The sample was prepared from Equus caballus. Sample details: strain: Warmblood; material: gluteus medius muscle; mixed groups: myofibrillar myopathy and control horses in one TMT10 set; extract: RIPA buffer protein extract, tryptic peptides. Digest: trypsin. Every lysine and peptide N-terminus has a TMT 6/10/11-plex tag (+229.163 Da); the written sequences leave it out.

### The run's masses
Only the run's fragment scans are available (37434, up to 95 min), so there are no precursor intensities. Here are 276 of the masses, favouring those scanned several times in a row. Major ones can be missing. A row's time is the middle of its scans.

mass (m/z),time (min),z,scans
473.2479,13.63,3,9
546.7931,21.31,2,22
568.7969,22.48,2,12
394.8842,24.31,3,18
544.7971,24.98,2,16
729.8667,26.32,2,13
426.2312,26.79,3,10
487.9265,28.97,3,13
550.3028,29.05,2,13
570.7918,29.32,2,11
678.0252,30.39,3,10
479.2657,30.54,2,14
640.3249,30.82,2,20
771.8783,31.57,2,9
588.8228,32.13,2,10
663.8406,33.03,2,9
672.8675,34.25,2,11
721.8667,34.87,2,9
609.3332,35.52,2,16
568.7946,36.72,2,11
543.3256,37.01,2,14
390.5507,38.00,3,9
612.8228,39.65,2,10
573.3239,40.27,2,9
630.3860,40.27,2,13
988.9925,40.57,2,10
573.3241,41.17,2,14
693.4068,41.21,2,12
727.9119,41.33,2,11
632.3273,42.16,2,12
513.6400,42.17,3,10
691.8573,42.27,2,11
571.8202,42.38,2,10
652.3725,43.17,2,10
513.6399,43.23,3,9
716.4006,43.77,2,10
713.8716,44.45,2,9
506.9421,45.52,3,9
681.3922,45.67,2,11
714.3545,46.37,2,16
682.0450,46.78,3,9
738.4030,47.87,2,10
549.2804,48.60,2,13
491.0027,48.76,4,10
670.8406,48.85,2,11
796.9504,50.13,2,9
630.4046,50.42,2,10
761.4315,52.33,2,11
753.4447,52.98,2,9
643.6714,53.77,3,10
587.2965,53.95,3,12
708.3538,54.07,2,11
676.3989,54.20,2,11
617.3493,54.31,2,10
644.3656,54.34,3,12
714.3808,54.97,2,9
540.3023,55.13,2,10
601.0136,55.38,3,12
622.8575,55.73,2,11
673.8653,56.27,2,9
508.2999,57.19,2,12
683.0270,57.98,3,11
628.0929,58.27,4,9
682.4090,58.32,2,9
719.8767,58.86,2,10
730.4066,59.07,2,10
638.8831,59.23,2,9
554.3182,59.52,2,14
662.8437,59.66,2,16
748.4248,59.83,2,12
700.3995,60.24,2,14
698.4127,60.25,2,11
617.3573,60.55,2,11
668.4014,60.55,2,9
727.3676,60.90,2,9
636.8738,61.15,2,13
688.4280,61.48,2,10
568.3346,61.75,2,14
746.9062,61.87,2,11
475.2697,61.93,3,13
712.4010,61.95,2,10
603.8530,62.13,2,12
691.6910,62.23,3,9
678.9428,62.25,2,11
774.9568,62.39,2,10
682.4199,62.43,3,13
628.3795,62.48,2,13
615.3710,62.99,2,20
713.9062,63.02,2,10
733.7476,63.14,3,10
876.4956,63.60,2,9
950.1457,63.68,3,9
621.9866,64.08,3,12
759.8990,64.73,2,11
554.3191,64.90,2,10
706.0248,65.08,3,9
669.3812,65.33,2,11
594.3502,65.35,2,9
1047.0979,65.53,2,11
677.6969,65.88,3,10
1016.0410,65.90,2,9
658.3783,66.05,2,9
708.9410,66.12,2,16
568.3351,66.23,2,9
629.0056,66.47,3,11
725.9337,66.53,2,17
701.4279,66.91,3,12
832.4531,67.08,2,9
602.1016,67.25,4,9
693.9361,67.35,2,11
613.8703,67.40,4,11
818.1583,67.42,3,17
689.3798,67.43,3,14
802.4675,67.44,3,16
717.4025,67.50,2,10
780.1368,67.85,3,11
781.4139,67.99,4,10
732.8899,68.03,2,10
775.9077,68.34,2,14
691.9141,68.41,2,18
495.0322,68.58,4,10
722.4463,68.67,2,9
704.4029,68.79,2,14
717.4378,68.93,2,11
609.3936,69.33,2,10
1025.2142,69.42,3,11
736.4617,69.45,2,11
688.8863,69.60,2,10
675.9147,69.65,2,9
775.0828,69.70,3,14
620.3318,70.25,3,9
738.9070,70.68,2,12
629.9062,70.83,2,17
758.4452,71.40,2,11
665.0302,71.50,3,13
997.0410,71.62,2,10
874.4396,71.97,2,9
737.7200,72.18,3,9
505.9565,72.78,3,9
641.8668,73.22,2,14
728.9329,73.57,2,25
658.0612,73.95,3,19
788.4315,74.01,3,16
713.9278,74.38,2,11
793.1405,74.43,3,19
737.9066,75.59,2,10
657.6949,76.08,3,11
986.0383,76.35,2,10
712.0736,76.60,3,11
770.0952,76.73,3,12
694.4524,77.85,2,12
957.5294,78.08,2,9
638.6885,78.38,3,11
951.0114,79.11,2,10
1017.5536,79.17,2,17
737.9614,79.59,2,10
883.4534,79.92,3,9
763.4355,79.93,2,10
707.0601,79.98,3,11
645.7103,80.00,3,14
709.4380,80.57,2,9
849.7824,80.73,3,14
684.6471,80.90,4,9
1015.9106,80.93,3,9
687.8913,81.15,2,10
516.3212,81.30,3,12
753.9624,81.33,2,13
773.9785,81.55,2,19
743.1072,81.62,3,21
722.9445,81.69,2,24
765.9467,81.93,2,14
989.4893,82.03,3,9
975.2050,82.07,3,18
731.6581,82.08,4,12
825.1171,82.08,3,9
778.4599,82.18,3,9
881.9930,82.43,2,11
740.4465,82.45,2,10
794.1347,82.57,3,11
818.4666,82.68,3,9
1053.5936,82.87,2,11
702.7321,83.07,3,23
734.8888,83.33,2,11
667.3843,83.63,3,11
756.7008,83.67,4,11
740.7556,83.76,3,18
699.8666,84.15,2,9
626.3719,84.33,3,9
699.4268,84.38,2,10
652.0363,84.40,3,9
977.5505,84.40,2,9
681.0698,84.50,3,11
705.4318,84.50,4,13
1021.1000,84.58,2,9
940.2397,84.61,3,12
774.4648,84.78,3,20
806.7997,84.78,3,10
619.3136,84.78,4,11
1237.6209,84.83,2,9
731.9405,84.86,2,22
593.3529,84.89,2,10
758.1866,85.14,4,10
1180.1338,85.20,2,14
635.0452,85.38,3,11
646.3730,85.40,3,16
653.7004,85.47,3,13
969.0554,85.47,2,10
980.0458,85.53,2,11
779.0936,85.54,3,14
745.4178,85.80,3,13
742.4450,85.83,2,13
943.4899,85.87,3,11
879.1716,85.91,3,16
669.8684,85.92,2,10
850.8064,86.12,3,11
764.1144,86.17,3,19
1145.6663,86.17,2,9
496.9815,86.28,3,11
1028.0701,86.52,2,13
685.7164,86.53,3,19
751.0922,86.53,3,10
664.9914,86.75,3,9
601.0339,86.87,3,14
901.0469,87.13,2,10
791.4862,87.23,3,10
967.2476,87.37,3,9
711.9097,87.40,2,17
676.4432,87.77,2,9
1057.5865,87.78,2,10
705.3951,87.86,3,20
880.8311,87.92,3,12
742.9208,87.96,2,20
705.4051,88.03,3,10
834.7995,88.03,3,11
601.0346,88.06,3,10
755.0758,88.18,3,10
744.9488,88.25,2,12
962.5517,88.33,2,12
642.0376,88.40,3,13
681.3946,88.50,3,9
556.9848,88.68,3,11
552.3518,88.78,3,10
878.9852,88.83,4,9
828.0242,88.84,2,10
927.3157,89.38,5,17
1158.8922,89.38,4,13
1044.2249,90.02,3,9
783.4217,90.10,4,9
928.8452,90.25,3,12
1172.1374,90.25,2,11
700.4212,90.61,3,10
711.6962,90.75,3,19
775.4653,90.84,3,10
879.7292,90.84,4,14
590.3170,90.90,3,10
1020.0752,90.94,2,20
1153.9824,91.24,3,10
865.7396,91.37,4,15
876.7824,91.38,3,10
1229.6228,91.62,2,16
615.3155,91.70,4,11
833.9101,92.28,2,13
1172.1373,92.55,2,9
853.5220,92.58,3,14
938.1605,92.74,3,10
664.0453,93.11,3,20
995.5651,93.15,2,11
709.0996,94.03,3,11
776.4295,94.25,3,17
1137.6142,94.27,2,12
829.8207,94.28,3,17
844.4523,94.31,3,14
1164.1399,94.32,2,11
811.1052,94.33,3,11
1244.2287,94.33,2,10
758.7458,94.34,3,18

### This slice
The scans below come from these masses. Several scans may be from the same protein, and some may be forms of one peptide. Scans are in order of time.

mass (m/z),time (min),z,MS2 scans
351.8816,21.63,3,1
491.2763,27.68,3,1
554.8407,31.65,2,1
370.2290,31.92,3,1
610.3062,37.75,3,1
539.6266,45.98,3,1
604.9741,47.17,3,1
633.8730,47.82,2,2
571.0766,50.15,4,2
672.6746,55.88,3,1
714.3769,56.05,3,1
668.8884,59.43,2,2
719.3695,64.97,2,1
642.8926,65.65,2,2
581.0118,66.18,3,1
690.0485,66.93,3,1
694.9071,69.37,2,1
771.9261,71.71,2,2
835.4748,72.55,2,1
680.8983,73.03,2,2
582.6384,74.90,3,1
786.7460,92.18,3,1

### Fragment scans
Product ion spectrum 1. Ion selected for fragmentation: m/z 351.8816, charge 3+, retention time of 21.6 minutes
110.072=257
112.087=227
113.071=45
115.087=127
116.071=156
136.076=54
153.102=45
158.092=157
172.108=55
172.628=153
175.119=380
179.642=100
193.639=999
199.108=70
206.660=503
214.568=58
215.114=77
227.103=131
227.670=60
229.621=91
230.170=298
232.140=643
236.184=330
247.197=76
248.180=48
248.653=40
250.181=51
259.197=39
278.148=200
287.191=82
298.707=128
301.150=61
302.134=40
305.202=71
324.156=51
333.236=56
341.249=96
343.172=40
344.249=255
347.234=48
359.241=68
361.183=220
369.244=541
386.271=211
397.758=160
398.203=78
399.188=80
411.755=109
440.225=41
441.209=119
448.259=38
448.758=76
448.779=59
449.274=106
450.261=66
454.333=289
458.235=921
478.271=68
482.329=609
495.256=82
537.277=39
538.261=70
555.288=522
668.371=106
Peptide candidates:
1. RIPPEGR, probability 0.99
Interpreted peaks: 175.119 -> y1, 232.140 -> y2, 361.183 -> y3, 458.235 -> y4, 229.621 -> y4++, 555.288 -> y5, 278.148 -> y5++, 668.371 -> y6, 386.271 -> b1, 193.639 -> b1++, 250.181 -> b2++, 298.707 -> b3++, 347.234 -> b4++, 411.755 -> b5++, 158.092 -> y1-NH3, 215.114 -> y2-NH3, 343.172 -> y3-H2O, 440.225 -> y4-H2O, 441.209 -> y4-NH3, 537.277 -> y5-H2O, 538.261 -> y5-NH3, 482.329 -> b2-NH3, 199.108 -> int PE-CO, 227.103 -> int PE, 324.156 -> int PPE, 112.087 -> immonium R-NH3, 230.170 -> whole tag

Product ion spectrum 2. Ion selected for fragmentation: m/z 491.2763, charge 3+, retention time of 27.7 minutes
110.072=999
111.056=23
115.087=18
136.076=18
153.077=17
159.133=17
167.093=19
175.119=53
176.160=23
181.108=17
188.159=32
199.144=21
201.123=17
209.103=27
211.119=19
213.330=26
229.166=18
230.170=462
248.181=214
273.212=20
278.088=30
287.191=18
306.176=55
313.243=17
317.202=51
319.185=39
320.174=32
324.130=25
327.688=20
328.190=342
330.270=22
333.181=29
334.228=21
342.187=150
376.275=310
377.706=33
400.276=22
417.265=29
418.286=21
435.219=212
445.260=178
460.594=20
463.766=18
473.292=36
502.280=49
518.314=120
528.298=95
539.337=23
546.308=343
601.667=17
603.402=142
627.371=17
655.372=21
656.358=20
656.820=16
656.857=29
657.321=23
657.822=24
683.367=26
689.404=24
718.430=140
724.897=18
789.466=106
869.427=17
Peptide candidates:
1. SQTHADLNK, probability 0.99
Interpreted peaks: 376.275 -> y1, 603.402 -> y3, 718.430 -> y4, 789.466 -> y5, 463.766 -> y6++, 317.202 -> b1, 445.260 -> b2, 546.308 -> b3, 683.367 -> b4, 342.187 -> b4++, 377.706 -> b5++, 869.427 -> b6, 435.219 -> b6++, 473.292 -> y2-NH3, 528.298 -> b3-H2O, 333.181 -> b4-H2O++, 417.265 -> a2, 518.314 -> a3, 655.372 -> a4, 181.108 -> int HA-CO, 209.103 -> int HA, 324.130 -> int HAD, 110.072 -> immonium H, 230.170 -> whole tag

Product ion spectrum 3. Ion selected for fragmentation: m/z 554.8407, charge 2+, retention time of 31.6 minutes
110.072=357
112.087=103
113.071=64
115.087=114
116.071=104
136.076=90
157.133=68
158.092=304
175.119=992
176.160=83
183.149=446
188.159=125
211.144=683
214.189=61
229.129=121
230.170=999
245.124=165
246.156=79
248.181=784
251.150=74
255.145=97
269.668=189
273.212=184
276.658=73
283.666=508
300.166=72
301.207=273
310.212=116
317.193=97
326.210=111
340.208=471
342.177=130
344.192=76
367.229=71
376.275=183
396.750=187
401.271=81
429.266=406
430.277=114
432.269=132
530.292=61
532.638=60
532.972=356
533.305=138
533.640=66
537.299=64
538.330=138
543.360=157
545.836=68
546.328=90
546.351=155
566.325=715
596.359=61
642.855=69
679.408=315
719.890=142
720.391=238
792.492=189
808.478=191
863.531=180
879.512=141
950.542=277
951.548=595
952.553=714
Peptide candidates:
1. AQHLLAAR, probability 0.99
Interpreted peaks: 175.119 -> y1, 246.156 -> y2, 317.193 -> y3, 430.277 -> y4, 543.360 -> y5, 808.478 -> y7, 301.207 -> b1, 429.266 -> b2, 566.325 -> b3, 679.408 -> b4, 340.208 -> b4++, 792.492 -> b5, 396.750 -> b5++, 863.531 -> b6, 432.269 -> b6++, 158.092 -> y1-NH3, 229.129 -> y2-NH3, 300.166 -> y3-NH3, 273.212 -> a1, 401.271 -> a2, 538.330 -> a3, 545.836 -> prec-H2O++, 546.328 -> prec-NH3++, 251.150 -> int HL, 110.072 -> immonium H, 112.087 -> immonium R-NH3, 230.170 -> whole tag

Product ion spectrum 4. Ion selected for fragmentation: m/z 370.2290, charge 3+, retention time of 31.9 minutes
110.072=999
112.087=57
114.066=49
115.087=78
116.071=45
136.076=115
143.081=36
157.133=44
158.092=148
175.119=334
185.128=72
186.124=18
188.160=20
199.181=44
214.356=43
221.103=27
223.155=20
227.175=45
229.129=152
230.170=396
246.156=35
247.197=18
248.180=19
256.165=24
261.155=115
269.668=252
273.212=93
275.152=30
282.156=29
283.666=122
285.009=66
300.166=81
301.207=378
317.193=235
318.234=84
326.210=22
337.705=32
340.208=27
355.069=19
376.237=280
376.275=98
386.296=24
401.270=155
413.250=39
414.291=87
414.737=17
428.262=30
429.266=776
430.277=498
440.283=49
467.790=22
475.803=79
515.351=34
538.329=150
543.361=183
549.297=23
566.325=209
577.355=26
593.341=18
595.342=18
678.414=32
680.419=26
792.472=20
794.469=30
The same neutral mass as scan 3, in a different charge state and at about the same time. Recurring here: that scan's b2, b3, b4++, y1, y2, y3, y4 and y5.
Peptide candidates:
1. AQHLLAAR, probability 0.99
Interpreted peaks: 175.119 -> y1, 246.156 -> y2, 317.193 -> y3, 430.277 -> y4, 543.361 -> y5, 680.419 -> y6, 301.207 -> b1, 429.266 -> b2, 566.325 -> b3, 283.666 -> b3++, 340.208 -> b4++, 467.790 -> b7++, 158.092 -> y1-NH3, 229.129 -> y2-NH3, 300.166 -> y3-NH3, 413.250 -> y4-NH3, 549.297 -> b3-NH3, 275.152 -> b3-NH3++, 273.212 -> a1, 401.270 -> a2, 538.329 -> a3, 115.087 -> int AA-CO, 143.081 -> int AA, 157.133 -> int LA-CO, 185.128 -> int LA, 199.181 -> int LL-CO, 227.175 -> int LL, 256.165 -> int LAA, 110.072 -> immonium H, 112.087 -> immonium R-NH3, 230.170 -> whole tag

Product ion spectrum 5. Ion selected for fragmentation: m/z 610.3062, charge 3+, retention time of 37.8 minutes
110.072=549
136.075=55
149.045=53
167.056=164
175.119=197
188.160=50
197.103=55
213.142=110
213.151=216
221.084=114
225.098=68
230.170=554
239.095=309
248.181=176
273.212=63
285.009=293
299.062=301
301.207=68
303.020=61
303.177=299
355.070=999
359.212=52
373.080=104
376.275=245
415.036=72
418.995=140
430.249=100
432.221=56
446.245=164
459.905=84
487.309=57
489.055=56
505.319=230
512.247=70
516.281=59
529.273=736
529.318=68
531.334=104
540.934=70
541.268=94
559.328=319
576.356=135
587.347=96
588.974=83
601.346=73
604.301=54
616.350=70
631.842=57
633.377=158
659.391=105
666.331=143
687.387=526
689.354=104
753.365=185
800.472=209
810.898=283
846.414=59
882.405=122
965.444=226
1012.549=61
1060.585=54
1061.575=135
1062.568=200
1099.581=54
Peptide candidates:
1. ESLQLM(+15.99)ESHPEQR, probability 0.99
Interpreted peaks: 175.119 -> y1, 303.177 -> y2, 432.221 -> y3, 529.273 -> y4, 666.331 -> y5, 753.365 -> y6, 882.405 -> y7, 359.212 -> b1, 446.245 -> b2, 559.328 -> b3, 687.387 -> b4, 800.472 -> b5, 512.247 -> y4-NH3, 965.444 -> y8-CH4SO, 1012.549 -> b7-CH4SO, 1099.581 -> b8-CH4SO, 531.334 -> a3, 659.391 -> a4, 588.974 -> prec-CH4SO+++, 604.301 -> prec-H2O+++, 110.072 -> immonium H, 230.170 -> whole tag

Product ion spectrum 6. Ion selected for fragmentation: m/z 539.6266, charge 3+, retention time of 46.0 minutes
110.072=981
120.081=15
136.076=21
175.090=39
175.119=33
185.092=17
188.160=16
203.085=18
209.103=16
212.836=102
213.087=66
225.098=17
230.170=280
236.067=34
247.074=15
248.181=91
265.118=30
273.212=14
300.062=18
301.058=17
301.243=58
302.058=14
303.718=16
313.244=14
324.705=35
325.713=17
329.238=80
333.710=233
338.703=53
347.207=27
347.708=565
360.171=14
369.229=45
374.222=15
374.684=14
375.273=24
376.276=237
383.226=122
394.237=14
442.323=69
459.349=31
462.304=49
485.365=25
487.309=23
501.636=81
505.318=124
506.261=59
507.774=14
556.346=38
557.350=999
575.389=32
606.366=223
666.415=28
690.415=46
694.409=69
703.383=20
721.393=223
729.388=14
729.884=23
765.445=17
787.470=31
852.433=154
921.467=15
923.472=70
Peptide candidates:
1. VIDHAMDTEK, probability 0.99
Interpreted peaks: 376.276 -> y1, 505.318 -> y2, 606.366 -> y3, 721.393 -> y4, 852.433 -> y5, 923.472 -> y6, 329.238 -> b1, 442.323 -> b2, 557.350 -> b3, 694.409 -> b4, 347.708 -> b4++, 765.445 -> b5, 383.226 -> b5++, 506.261 -> b7++, 487.309 -> y2-H2O, 703.383 -> y4-H2O, 338.703 -> b4-H2O++, 374.222 -> b5-H2O++, 301.243 -> a1, 666.415 -> a4, 175.090 -> int AM-CO, 203.085 -> int AM, 209.103 -> int HA, 247.074 -> int MD, 110.072 -> immonium H, 230.170 -> whole tag

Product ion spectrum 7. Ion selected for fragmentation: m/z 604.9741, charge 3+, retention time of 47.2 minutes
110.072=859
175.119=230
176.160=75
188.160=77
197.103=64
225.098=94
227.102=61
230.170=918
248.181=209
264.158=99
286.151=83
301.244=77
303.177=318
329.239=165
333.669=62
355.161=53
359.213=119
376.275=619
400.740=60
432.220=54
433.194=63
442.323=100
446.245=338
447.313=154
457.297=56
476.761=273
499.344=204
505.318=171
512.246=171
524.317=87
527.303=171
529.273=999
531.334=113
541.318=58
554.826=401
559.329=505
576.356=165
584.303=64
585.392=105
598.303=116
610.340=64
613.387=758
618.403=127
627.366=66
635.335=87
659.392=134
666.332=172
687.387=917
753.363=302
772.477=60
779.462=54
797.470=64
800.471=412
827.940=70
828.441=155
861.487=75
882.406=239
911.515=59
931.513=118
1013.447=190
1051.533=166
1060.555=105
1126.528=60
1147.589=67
Against scan 5, the neutral mass is about 16.00 Da lighter. Shared peaks include scan 5's b5, y1, y2, y3, y4, y5, y6 and y7.
Peptide candidates:
1. ESLQLMESHPEQR, probability 0.99
Interpreted peaks: 175.119 -> y1, 303.177 -> y2, 432.220 -> y3, 529.273 -> y4, 666.332 -> y5, 333.669 -> y5++, 753.363 -> y6, 882.406 -> y7, 1013.447 -> y8, 1126.528 -> y9, 359.213 -> b1, 446.245 -> b2, 559.329 -> b3, 687.387 -> b4, 800.471 -> b5, 931.513 -> b6, 1060.555 -> b7, 1147.589 -> b8, 286.151 -> y2-NH3, 512.246 -> y4-NH3, 433.194 -> y7-NH3++, 541.318 -> b3-H2O, 531.334 -> a3, 659.392 -> a4, 772.477 -> a5, 197.103 -> int SH-CO, 225.098 -> int SH, 227.102 -> int PE, 355.161 -> int PEQ, 110.072 -> immonium H, 230.170 -> whole tag

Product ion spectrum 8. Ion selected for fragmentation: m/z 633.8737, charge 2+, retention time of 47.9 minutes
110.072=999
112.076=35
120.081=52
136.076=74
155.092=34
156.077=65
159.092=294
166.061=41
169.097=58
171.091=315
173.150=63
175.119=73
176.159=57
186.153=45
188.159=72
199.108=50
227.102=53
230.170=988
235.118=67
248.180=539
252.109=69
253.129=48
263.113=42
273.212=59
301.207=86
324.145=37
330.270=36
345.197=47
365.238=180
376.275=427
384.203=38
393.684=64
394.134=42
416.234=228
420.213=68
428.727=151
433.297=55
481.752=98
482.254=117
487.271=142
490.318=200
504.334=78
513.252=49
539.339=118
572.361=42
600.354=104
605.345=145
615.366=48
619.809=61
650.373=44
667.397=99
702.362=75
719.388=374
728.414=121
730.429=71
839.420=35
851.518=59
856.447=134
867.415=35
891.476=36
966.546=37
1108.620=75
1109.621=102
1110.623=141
Peptide candidates:
1. ADAIQYK, probability 0.99
Interpreted peaks: 376.275 -> y1, 539.339 -> y2, 667.397 -> y3, 851.518 -> y5, 966.546 -> y6, 301.207 -> b1, 416.234 -> b2, 487.271 -> b3, 600.354 -> b4, 728.414 -> b5, 891.476 -> b6, 650.373 -> y3-NH3, 273.212 -> a1, 572.361 -> a4, 136.076 -> immonium Y, 230.170 -> whole tag

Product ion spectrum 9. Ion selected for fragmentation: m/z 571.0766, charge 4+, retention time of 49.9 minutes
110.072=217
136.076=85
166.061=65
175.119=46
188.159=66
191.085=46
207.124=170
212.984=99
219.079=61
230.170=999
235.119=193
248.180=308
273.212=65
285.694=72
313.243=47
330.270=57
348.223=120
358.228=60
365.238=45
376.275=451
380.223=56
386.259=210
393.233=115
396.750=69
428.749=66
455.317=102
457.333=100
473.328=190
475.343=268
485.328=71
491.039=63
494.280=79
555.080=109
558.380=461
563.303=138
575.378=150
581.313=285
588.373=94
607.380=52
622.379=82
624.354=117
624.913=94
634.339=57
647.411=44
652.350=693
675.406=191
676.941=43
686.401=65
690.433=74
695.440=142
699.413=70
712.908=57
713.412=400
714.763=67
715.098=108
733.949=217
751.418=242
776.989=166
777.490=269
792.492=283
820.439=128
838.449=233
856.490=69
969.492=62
Peptide candidates:
1. YTSAVSMVKPHM(+15.99)VK, probability 0.99
Interpreted peaks: 376.275 -> y1, 475.343 -> y2, 622.379 -> y3, 380.223 -> y4++, 856.490 -> y5, 428.749 -> y5++, 607.380 -> y6++, 393.233 -> b1, 494.280 -> b2, 581.313 -> b3, 652.350 -> b4, 751.418 -> b5, 838.449 -> b6, 969.492 -> b7, 713.412 -> b9++, 457.333 -> y2-H2O, 558.380 -> y3-CH4SO, 695.440 -> y4-CH4SO, 348.223 -> y4-CH4SO++, 792.492 -> y5-CH4SO, 396.750 -> y5-CH4SO++, 575.378 -> y6-CH4SO++, 563.303 -> b3-H2O, 634.339 -> b4-H2O, 820.439 -> b6-H2O, 365.238 -> a1, 624.354 -> a4, 555.080 -> prec-CH4SO++++, 588.373 -> int MVK, 675.406 -> int SMVK, 110.072 -> immonium H, 136.076 -> immonium Y, 230.170 -> whole tag

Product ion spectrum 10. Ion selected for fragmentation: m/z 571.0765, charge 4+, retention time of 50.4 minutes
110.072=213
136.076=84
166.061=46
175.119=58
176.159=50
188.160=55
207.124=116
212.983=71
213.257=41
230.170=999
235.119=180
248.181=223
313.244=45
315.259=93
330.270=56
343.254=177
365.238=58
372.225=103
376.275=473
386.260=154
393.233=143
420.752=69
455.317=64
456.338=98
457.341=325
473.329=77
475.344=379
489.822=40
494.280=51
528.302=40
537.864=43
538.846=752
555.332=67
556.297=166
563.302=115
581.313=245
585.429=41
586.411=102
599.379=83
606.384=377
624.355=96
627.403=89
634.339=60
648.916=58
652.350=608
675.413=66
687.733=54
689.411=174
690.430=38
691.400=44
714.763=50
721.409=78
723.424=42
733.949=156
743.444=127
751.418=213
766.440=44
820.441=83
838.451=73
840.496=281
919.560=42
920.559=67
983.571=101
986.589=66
Same precursor as scan 9. A modification may sit on another residue here, which would move the fragments between the two sites. The peaks in common include scan 9's b1, b2, b3, b4, b5, b6, y1 and y2.
Peptide candidates:
1. YTSAVSM(+15.99)VKPHMVK, probability 0.99
Interpreted peaks: 376.275 -> y1, 475.344 -> y2, 606.384 -> y3, 743.444 -> y4, 372.225 -> y4++, 840.496 -> y5, 420.752 -> y5++, 599.379 -> y6++, 648.916 -> y7++, 393.233 -> b1, 494.280 -> b2, 581.313 -> b3, 652.350 -> b4, 751.418 -> b5, 838.451 -> b6, 721.409 -> b9++, 563.302 -> b3-H2O, 634.339 -> b4-H2O, 820.441 -> b6-H2O, 365.238 -> a1, 624.355 -> a4, 723.424 -> a5, 207.124 -> int PH-CO, 235.119 -> int PH, 455.317 -> int KP, 691.400 -> int SM(+15.99)VK, 110.072 -> immonium H, 136.076 -> immonium Y, 230.170 -> whole tag

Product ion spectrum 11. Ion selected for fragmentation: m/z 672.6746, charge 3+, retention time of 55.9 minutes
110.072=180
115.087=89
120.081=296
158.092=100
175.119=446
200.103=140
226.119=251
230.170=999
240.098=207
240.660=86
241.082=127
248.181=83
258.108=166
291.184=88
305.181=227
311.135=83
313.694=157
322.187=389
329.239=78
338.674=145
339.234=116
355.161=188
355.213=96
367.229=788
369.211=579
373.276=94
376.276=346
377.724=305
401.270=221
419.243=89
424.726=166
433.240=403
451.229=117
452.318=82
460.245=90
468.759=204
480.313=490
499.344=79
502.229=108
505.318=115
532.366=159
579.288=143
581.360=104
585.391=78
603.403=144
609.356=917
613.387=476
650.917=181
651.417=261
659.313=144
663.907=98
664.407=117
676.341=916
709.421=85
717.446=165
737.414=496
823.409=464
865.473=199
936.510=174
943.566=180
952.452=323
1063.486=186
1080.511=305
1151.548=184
Peptide candidates:
1. HLEQQAQEFPQEFR, probability 0.99
Interpreted peaks: 175.119 -> y1, 322.187 -> y2, 451.229 -> y3, 226.119 -> y3++, 579.288 -> y4, 676.341 -> y5, 338.674 -> y5++, 823.409 -> y6, 952.452 -> y7, 1080.511 -> y8, 1151.548 -> y9, 367.229 -> b1, 480.313 -> b2, 240.660 -> b2++, 609.356 -> b3, 305.181 -> b3++, 737.414 -> b4, 369.211 -> b4++, 865.473 -> b5, 433.240 -> b5++, 936.510 -> b6, 468.759 -> b6++, 158.092 -> y1-NH3, 659.313 -> y5-NH3, 1063.486 -> y8-NH3, 424.726 -> b5-NH3++, 460.245 -> b6-NH3++, 339.234 -> a1, 452.318 -> a2, 581.360 -> a3, 709.421 -> a4, 200.103 -> int QA, 240.098 -> int EQ-H2O, 258.108 -> int EQ, 355.161 -> int PQE, 502.229 -> int QEFP, 110.072 -> immonium H, 120.081 -> immonium F, 230.170 -> whole tag

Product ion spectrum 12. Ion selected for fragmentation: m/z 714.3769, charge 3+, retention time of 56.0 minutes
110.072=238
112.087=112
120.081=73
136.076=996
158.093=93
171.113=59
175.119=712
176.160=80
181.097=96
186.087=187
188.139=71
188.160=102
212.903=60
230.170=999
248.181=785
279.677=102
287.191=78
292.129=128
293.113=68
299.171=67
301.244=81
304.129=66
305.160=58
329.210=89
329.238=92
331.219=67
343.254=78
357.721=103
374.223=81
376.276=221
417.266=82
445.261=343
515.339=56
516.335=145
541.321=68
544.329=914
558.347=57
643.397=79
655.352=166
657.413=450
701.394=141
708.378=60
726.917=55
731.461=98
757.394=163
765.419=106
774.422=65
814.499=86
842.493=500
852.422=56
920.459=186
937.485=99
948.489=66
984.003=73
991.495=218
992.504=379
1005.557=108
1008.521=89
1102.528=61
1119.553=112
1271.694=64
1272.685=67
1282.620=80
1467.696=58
Peptide candidates:
1. GSAVLGQYQAYSEQVRR, probability 0.99
Interpreted peaks: 175.119 -> y1, 331.219 -> y2, 558.347 -> y4, 279.677 -> y4++, 774.422 -> y6, 937.485 -> y7, 1008.521 -> y8, 287.191 -> b1, 374.223 -> b2, 445.261 -> b3, 544.329 -> b4, 657.413 -> b5, 842.493 -> b7, 1005.557 -> b8, 158.093 -> y1-NH3, 541.321 -> y4-NH3, 757.394 -> y6-NH3, 920.459 -> y7-NH3, 991.495 -> y8-NH3, 1119.553 -> y9-NH3, 1282.620 -> y10-NH3, 1467.696 -> y12-NH3, 417.266 -> a3, 516.335 -> a4, 814.499 -> a7, 708.378 -> prec-H2O+++, 171.113 -> int AV, 186.087 -> int GQ, 292.129 -> int QY, 299.171 -> int LGQ, 112.087 -> immonium R-NH3, 136.076 -> immonium Y, 230.170 -> whole tag

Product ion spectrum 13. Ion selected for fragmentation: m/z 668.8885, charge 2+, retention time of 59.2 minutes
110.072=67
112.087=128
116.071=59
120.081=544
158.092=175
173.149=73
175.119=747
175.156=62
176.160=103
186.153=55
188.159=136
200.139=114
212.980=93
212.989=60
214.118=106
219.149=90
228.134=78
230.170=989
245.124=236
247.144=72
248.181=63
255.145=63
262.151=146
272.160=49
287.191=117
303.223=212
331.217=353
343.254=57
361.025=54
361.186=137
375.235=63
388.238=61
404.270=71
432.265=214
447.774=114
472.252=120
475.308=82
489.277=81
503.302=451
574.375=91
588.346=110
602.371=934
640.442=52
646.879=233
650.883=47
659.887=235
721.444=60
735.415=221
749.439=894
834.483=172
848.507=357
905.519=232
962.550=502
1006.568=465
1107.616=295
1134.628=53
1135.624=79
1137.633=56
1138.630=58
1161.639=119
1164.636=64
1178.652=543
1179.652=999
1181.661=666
Peptide candidates:
1. TTAVFVNISR, probability 0.99
Interpreted peaks: 175.119 -> y1, 262.151 -> y2, 375.235 -> y3, 489.277 -> y4, 588.346 -> y5, 735.415 -> y6, 834.483 -> y7, 905.519 -> y8, 1006.568 -> y9, 331.217 -> b1, 432.265 -> b2, 503.302 -> b3, 602.371 -> b4, 749.439 -> b5, 848.507 -> b6, 962.550 -> b7, 158.092 -> y1-NH3, 245.124 -> y2-NH3, 472.252 -> y4-NH3, 303.223 -> a1, 404.270 -> a2, 475.308 -> a3, 574.375 -> a4, 721.444 -> a5, 659.887 -> prec-H2O++, 200.139 -> int NI-CO, 214.118 -> int VN, 219.149 -> int VF-CO, 228.134 -> int NI, 247.144 -> int VF, 272.160 -> int TAV, 361.186 -> int FVN, 112.087 -> immonium R-NH3, 120.081 -> immonium F, 230.170 -> whole tag

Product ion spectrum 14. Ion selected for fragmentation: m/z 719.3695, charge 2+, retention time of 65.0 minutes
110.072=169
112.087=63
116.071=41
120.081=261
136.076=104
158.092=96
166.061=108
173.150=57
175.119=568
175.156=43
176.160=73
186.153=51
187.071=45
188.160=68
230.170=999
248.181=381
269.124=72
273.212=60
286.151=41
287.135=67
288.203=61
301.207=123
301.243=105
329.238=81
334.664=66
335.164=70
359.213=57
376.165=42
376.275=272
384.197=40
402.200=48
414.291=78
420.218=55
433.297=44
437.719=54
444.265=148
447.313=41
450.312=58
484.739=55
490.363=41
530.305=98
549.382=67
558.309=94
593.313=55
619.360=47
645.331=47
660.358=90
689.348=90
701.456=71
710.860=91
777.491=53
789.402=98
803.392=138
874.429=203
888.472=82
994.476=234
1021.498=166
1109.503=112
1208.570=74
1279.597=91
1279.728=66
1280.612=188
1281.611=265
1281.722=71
Peptide candidates:
1. VDNMNAFIER, probability 0.99
Interpreted peaks: 175.119 -> y1, 994.476 -> y8, 1109.503 -> y9, 329.238 -> b1, 444.265 -> b2, 558.309 -> b3, 689.348 -> b4, 803.392 -> b5, 874.429 -> b6, 1021.498 -> b7, 158.092 -> y1-NH3, 286.151 -> y2-H2O, 287.135 -> y2-NH3, 301.243 -> a1, 710.860 -> prec-NH3++, 112.087 -> immonium R-NH3, 120.081 -> immonium F, 230.170 -> whole tag

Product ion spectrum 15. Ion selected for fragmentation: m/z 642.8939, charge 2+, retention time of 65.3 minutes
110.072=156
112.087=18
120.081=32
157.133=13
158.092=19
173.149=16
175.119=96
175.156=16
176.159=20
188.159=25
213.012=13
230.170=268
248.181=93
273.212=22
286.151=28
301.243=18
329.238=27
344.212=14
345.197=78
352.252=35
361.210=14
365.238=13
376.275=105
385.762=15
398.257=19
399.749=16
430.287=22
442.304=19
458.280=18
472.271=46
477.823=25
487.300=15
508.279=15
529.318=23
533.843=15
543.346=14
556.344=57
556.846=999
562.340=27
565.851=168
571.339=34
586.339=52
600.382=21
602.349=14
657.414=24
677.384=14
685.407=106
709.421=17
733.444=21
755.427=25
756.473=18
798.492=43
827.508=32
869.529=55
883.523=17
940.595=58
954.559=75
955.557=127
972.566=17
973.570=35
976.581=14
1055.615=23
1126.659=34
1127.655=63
Peptide candidates:
1. DLAGVIAIQR, probability 0.99
Interpreted peaks: 175.119 -> y1, 487.300 -> y4, 600.382 -> y5, 756.473 -> y7, 827.508 -> y8, 940.595 -> y9, 345.197 -> b1, 458.280 -> b2, 529.318 -> b3, 586.339 -> b4, 685.407 -> b5, 798.492 -> b6, 869.529 -> b7, 158.092 -> y1-NH3, 286.151 -> y2-NH3, 398.257 -> y3-H2O, 430.287 -> a2, 657.414 -> a5, 112.087 -> immonium R-NH3, 230.170 -> whole tag

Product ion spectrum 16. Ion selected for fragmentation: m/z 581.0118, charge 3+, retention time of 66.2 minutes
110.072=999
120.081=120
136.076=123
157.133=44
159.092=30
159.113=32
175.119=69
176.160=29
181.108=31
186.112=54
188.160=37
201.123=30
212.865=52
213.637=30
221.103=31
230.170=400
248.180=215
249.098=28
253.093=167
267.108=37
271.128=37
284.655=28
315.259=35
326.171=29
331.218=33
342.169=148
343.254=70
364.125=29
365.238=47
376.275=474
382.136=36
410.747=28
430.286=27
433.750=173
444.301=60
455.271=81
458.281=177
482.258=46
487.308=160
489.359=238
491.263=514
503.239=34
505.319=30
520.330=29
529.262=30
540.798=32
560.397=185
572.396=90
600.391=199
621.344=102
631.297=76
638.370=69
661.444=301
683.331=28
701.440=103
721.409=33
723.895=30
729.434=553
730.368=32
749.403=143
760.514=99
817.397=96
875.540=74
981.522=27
Peptide candidates:
1. LSGLEHDVTAIK, probability 0.99
Interpreted peaks: 376.275 -> y1, 489.359 -> y2, 560.397 -> y3, 661.444 -> y4, 760.514 -> y5, 875.540 -> y6, 343.254 -> b1, 430.286 -> b2, 487.308 -> b3, 600.391 -> b4, 729.434 -> b5, 433.750 -> b6++, 981.522 -> b7, 491.263 -> b7++, 540.798 -> b8++, 482.258 -> b7-H2O++, 315.259 -> a1, 572.396 -> a4, 701.440 -> a5, 201.123 -> int VT, 249.098 -> int EH-H2O, 253.093 -> int HD, 267.108 -> int EH, 364.125 -> int EHD-H2O, 382.136 -> int EHD, 110.072 -> immonium H, 230.170 -> whole tag

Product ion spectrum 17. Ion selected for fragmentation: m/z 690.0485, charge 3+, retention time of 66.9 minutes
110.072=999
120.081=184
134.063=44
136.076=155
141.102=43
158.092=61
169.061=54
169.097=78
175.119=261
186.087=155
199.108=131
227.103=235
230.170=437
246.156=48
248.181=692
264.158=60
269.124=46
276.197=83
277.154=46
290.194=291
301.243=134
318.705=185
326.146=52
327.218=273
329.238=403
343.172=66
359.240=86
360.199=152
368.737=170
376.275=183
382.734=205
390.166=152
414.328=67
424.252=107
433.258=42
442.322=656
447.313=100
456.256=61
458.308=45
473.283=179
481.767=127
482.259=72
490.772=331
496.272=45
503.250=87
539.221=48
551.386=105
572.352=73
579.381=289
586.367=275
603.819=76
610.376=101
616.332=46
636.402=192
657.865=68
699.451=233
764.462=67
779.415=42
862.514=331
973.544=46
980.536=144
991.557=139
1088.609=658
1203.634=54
Peptide candidates:
1. VIHGQTDPEYLLLGQR, probability 0.99
Interpreted peaks: 175.119 -> y1, 360.199 -> y3, 473.283 -> y4, 586.367 -> y5, 699.451 -> y6, 862.514 -> y7, 991.557 -> y8, 1088.609 -> y9, 1203.634 -> y10, 329.238 -> b1, 442.322 -> b2, 579.381 -> b3, 290.194 -> b3++, 636.402 -> b4, 318.705 -> b4++, 764.462 -> b5, 382.734 -> b5++, 433.258 -> b6++, 980.536 -> b7, 490.772 -> b7++, 603.819 -> b9++, 158.092 -> y1-NH3, 343.172 -> y3-NH3, 456.256 -> y4-NH3, 973.544 -> y8-H2O, 424.252 -> b6-H2O++, 481.767 -> b7-H2O++, 482.259 -> b7-NH3++, 301.243 -> a1, 414.328 -> a2, 551.386 -> a3, 186.087 -> int GQ, 199.108 -> int PE-CO, 227.103 -> int PE, 277.154 -> int YL, 390.166 -> int PEY, 503.250 -> int PEYL, 616.332 -> int PEYLL, 110.072 -> immonium H, 136.076 -> immonium Y, 230.170 -> whole tag

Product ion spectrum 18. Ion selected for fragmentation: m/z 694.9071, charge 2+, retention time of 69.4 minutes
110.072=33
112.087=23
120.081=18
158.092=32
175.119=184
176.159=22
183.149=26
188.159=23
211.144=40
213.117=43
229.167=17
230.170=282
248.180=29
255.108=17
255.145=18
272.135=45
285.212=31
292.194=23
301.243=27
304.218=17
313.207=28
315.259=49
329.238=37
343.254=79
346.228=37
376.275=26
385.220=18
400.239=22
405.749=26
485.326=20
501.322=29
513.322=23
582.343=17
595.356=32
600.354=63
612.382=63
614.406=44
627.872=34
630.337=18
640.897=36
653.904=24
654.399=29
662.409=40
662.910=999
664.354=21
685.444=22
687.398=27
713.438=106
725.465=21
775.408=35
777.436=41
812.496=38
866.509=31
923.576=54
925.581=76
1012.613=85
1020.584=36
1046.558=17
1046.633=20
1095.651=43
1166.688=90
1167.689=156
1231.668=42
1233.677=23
Peptide candidates:
1. M(+15.99)SLSLPLINR, probability 0.99
Interpreted peaks: 175.119 -> y1, 612.382 -> y5, 725.465 -> y6, 812.496 -> y7, 925.581 -> y8, 1012.613 -> y9, 664.354 -> b4, 777.436 -> b5, 158.092 -> y1-NH3, 272.135 -> y2-NH3, 385.220 -> y3-NH3, 595.356 -> y5-NH3, 400.239 -> b2-CH4SO, 513.322 -> b3-CH4SO, 600.354 -> b4-CH4SO, 713.438 -> b5-CH4SO, 923.576 -> b7-CH4SO, 662.910 -> prec-CH4SO++, 112.087 -> immonium R-NH3, 230.170 -> whole tag

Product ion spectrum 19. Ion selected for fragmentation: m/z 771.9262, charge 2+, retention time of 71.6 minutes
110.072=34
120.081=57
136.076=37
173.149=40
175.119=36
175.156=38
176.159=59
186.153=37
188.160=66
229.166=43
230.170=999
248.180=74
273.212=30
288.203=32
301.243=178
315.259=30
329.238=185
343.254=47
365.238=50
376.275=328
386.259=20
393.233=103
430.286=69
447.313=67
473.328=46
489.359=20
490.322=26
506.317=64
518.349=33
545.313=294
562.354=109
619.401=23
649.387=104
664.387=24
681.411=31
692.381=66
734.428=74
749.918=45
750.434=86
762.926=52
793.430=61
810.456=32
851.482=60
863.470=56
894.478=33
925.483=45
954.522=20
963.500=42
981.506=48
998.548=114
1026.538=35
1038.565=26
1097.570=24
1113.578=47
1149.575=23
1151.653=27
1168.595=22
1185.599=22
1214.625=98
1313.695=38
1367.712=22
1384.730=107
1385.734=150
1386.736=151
Peptide candidates:
1. VTDFTTSWK, probability 0.99
Interpreted peaks: 376.275 -> y1, 562.354 -> y2, 649.387 -> y3, 750.434 -> y4, 851.482 -> y5, 998.548 -> y6, 1113.578 -> y7, 1214.625 -> y8, 329.238 -> b1, 430.286 -> b2, 545.313 -> b3, 692.381 -> b4, 793.430 -> b5, 894.478 -> b6, 981.506 -> b7, 963.500 -> b7-H2O, 1149.575 -> b8-H2O, 301.243 -> a1, 664.387 -> a4, 762.926 -> prec-H2O++, 120.081 -> immonium F, 230.170 -> whole tag

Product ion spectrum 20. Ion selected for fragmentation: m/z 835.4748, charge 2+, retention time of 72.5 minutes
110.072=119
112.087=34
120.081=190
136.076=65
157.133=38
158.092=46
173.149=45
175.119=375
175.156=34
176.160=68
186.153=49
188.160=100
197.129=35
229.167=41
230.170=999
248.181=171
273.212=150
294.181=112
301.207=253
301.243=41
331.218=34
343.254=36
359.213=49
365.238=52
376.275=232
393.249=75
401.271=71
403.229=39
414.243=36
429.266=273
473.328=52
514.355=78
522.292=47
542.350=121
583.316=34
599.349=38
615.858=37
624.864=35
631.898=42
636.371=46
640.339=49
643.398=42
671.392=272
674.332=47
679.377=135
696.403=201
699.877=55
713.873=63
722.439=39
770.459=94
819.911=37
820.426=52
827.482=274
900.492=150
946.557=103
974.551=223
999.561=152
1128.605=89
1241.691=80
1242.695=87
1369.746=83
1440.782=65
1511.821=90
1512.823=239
Peptide candidates:
1. AQLEVGFPPVVER, probability 0.99
Interpreted peaks: 175.119 -> y1, 403.229 -> y3, 599.349 -> y5, 696.403 -> y6, 900.492 -> y8, 999.561 -> y9, 1128.605 -> y10, 1241.691 -> y11, 1369.746 -> y12, 301.207 -> b1, 429.266 -> b2, 542.350 -> b3, 671.392 -> b4, 770.459 -> b5, 827.482 -> b6, 974.551 -> b7, 158.092 -> y1-NH3, 679.377 -> y6-NH3, 273.212 -> a1, 401.271 -> a2, 514.355 -> a3, 643.398 -> a4, 946.557 -> a7, 197.129 -> int PV, 294.181 -> int PPV, 393.249 -> int PPVV, 522.292 -> int PPVVE, 112.087 -> immonium R-NH3, 120.081 -> immonium F, 230.170 -> whole tag, 1242.695 -> y11 iso1

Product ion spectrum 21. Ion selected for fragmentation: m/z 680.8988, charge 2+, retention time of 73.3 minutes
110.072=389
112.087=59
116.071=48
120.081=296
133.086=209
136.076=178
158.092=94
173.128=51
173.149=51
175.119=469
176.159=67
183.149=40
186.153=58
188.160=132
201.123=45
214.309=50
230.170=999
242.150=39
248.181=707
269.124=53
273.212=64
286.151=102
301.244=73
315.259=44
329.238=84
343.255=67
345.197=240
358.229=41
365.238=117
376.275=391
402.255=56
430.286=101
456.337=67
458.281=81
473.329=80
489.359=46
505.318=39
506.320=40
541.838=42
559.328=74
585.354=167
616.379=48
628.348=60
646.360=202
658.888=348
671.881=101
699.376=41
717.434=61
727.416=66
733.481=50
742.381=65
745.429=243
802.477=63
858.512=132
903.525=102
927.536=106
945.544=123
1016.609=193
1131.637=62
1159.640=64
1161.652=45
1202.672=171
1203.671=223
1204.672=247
Peptide candidates:
1. DLTSVLSLQR, probability 0.99
Interpreted peaks: 175.119 -> y1, 616.379 -> y5, 358.229 -> y6++, 802.477 -> y7, 903.525 -> y8, 1016.609 -> y9, 345.197 -> b1, 458.281 -> b2, 559.328 -> b3, 646.360 -> b4, 745.429 -> b5, 858.512 -> b6, 945.544 -> b7, 158.092 -> y1-NH3, 286.151 -> y2-NH3, 628.348 -> b4-H2O, 727.416 -> b5-H2O, 927.536 -> b7-H2O, 430.286 -> a2, 717.434 -> a5, 112.087 -> immonium R-NH3, 230.170 -> whole tag

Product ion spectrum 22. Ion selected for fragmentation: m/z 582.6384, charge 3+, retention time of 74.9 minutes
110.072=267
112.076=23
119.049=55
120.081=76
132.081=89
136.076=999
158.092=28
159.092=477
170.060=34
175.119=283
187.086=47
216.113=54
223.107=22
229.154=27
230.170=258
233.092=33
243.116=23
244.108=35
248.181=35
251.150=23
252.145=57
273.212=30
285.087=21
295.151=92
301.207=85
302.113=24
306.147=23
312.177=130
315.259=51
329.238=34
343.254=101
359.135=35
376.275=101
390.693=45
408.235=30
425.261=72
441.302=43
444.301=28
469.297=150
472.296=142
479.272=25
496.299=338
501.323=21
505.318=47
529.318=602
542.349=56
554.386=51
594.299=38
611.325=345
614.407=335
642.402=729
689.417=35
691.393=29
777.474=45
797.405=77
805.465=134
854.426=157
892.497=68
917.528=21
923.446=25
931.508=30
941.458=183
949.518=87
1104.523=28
Peptide candidates:
1. LEGLYSGWDALHR, probability 0.99
Interpreted peaks: 175.119 -> y1, 312.177 -> y2, 425.261 -> y3, 496.299 -> y4, 611.325 -> y5, 797.405 -> y6, 854.426 -> y7, 941.458 -> y8, 1104.523 -> y9, 343.254 -> b1, 472.296 -> b2, 529.318 -> b3, 642.402 -> b4, 805.465 -> b5, 892.497 -> b6, 949.518 -> b7, 158.092 -> y1-NH3, 295.151 -> y2-NH3, 408.235 -> y3-NH3, 479.272 -> y4-NH3, 594.299 -> y5-NH3, 390.693 -> y6-NH3++, 923.446 -> y8-H2O, 931.508 -> b7-H2O, 315.259 -> a1, 444.301 -> a2, 501.323 -> a3, 614.407 -> a4, 777.474 -> a5, 216.113 -> int GW-CO, 244.108 -> int GW, 251.150 -> int LH, 302.113 -> int WD, 359.135 -> int GWD, 110.072 -> immonium H, 136.076 -> immonium Y, 159.092 -> immonium W, 230.170 -> whole tag

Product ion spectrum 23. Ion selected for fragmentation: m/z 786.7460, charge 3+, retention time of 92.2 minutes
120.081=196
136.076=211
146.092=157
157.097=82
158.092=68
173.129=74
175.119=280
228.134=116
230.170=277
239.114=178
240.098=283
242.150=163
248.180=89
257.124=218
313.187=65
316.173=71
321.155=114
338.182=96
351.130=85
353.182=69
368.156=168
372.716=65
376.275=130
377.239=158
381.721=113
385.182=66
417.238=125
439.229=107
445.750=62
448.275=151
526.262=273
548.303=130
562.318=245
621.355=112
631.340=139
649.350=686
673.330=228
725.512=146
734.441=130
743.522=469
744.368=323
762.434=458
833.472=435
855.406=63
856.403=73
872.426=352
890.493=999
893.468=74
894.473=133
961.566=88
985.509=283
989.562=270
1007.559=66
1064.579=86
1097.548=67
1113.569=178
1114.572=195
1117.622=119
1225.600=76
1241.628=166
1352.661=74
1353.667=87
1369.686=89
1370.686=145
Peptide candidates:
1. FANSLAGVQQQLQAFSTYR, probability 0.99
Interpreted peaks: 175.119 -> y1, 338.182 -> y2, 439.229 -> y3, 526.262 -> y4, 673.330 -> y5, 744.368 -> y6, 872.426 -> y7, 985.509 -> y8, 1113.569 -> y9, 1241.628 -> y10, 1369.686 -> y11, 377.239 -> b1, 448.275 -> b2, 562.318 -> b3, 649.350 -> b4, 762.434 -> b5, 833.472 -> b6, 890.493 -> b7, 989.562 -> b8, 1117.622 -> b9, 158.092 -> y1-NH3, 321.155 -> y2-NH3, 855.406 -> y7-NH3, 1352.661 -> y11-NH3, 631.340 -> b4-H2O, 621.355 -> a4, 734.441 -> a5, 961.566 -> a8, 157.097 -> int GV, 228.134 -> int VQ, 242.150 -> int QL, 257.124 -> int QQ, 313.187 -> int LQA, 385.182 -> int QQQ, 120.081 -> immonium F, 136.076 -> immonium Y, 230.170 -> whole tag, 1114.572 -> y9 iso1, 1353.667 -> y11-NH3 iso1, 1370.686 -> y11 iso1

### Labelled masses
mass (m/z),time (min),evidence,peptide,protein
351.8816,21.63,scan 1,RIPPEGR,GRHPR
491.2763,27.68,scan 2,SQTHADLNK,SPTB
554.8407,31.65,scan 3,AQHLLAAR,SPTB
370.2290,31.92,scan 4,AQHLLAAR,SPTB
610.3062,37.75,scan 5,ESLQLM(+15.99)ESHPEQR,SPTB
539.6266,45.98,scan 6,VIDHAMDTEK,SPTB
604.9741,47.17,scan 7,ESLQLMESHPEQR,SPTB
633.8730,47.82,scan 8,ADAIQYK,SPTB
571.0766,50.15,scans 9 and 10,YTSAVSM(+15.99)VKPHMVK,COQ10A
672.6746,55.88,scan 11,HLEQQAQEFPQEFR,SPTB
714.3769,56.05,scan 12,GSAVLGQYQAYSEQVRR,H6PD
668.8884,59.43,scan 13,TTAVFVNISR,GRHPR
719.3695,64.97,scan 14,VDNMNAFIER,SPTB
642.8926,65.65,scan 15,DLAGVIAIQR,SPTB
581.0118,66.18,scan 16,LSGLEHDVTAIK,SPTB
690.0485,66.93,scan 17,VIHGQTDPEYLLLGQR,SPTB
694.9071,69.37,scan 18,M(+15.99)SLSLPLINR,H6PD
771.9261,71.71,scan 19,VTDFTTSWK,SPTB
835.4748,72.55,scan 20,AQLEVGFPPVVER,COQ10A
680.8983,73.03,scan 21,DLTSVLSLQR,SPTB
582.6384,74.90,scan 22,LEGLYSGWDALHR,SPTB
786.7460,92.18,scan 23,FANSLAGVQQQLQAFSTYR,SPTB

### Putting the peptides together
- Scans 1 and 13: 2 peptides of Glyoxylate reductase/hydroxypyruvate reductase (GRHPR, F6YQH0). These scans cover residues 14-20 and 236-245 of its 327 residues.
- Scans 2, 3, 4, 5, 6, 7, 8, 11, 14, 15, 16, 17, 19, 21, 22 and 23: 14 peptides of Spectrin beta chain (SPTB, A0A3Q2HTV6). These scans cover residues 195-203, 293-302, 330-348, 668-677, 801-814, 986-995, 997-1008, 1017-1029, 1127-1155, 1372-1379, 1385-1393, 1747-1756 and 1871-1877 of its 2342 residues.
- Scans 9, 10 and 20: 2 peptides of Coenzyme Q10A (COQ10A, F6UE43). These scans cover residues 135-161 of its 250 residues.
- Scans 12 and 18: 2 peptides of GDH/6PGL endoplasmic bifunctional protein (H6PD, A0A3Q2I1G0). These scans cover residues 323-339 and 747-756 of its 809 residues.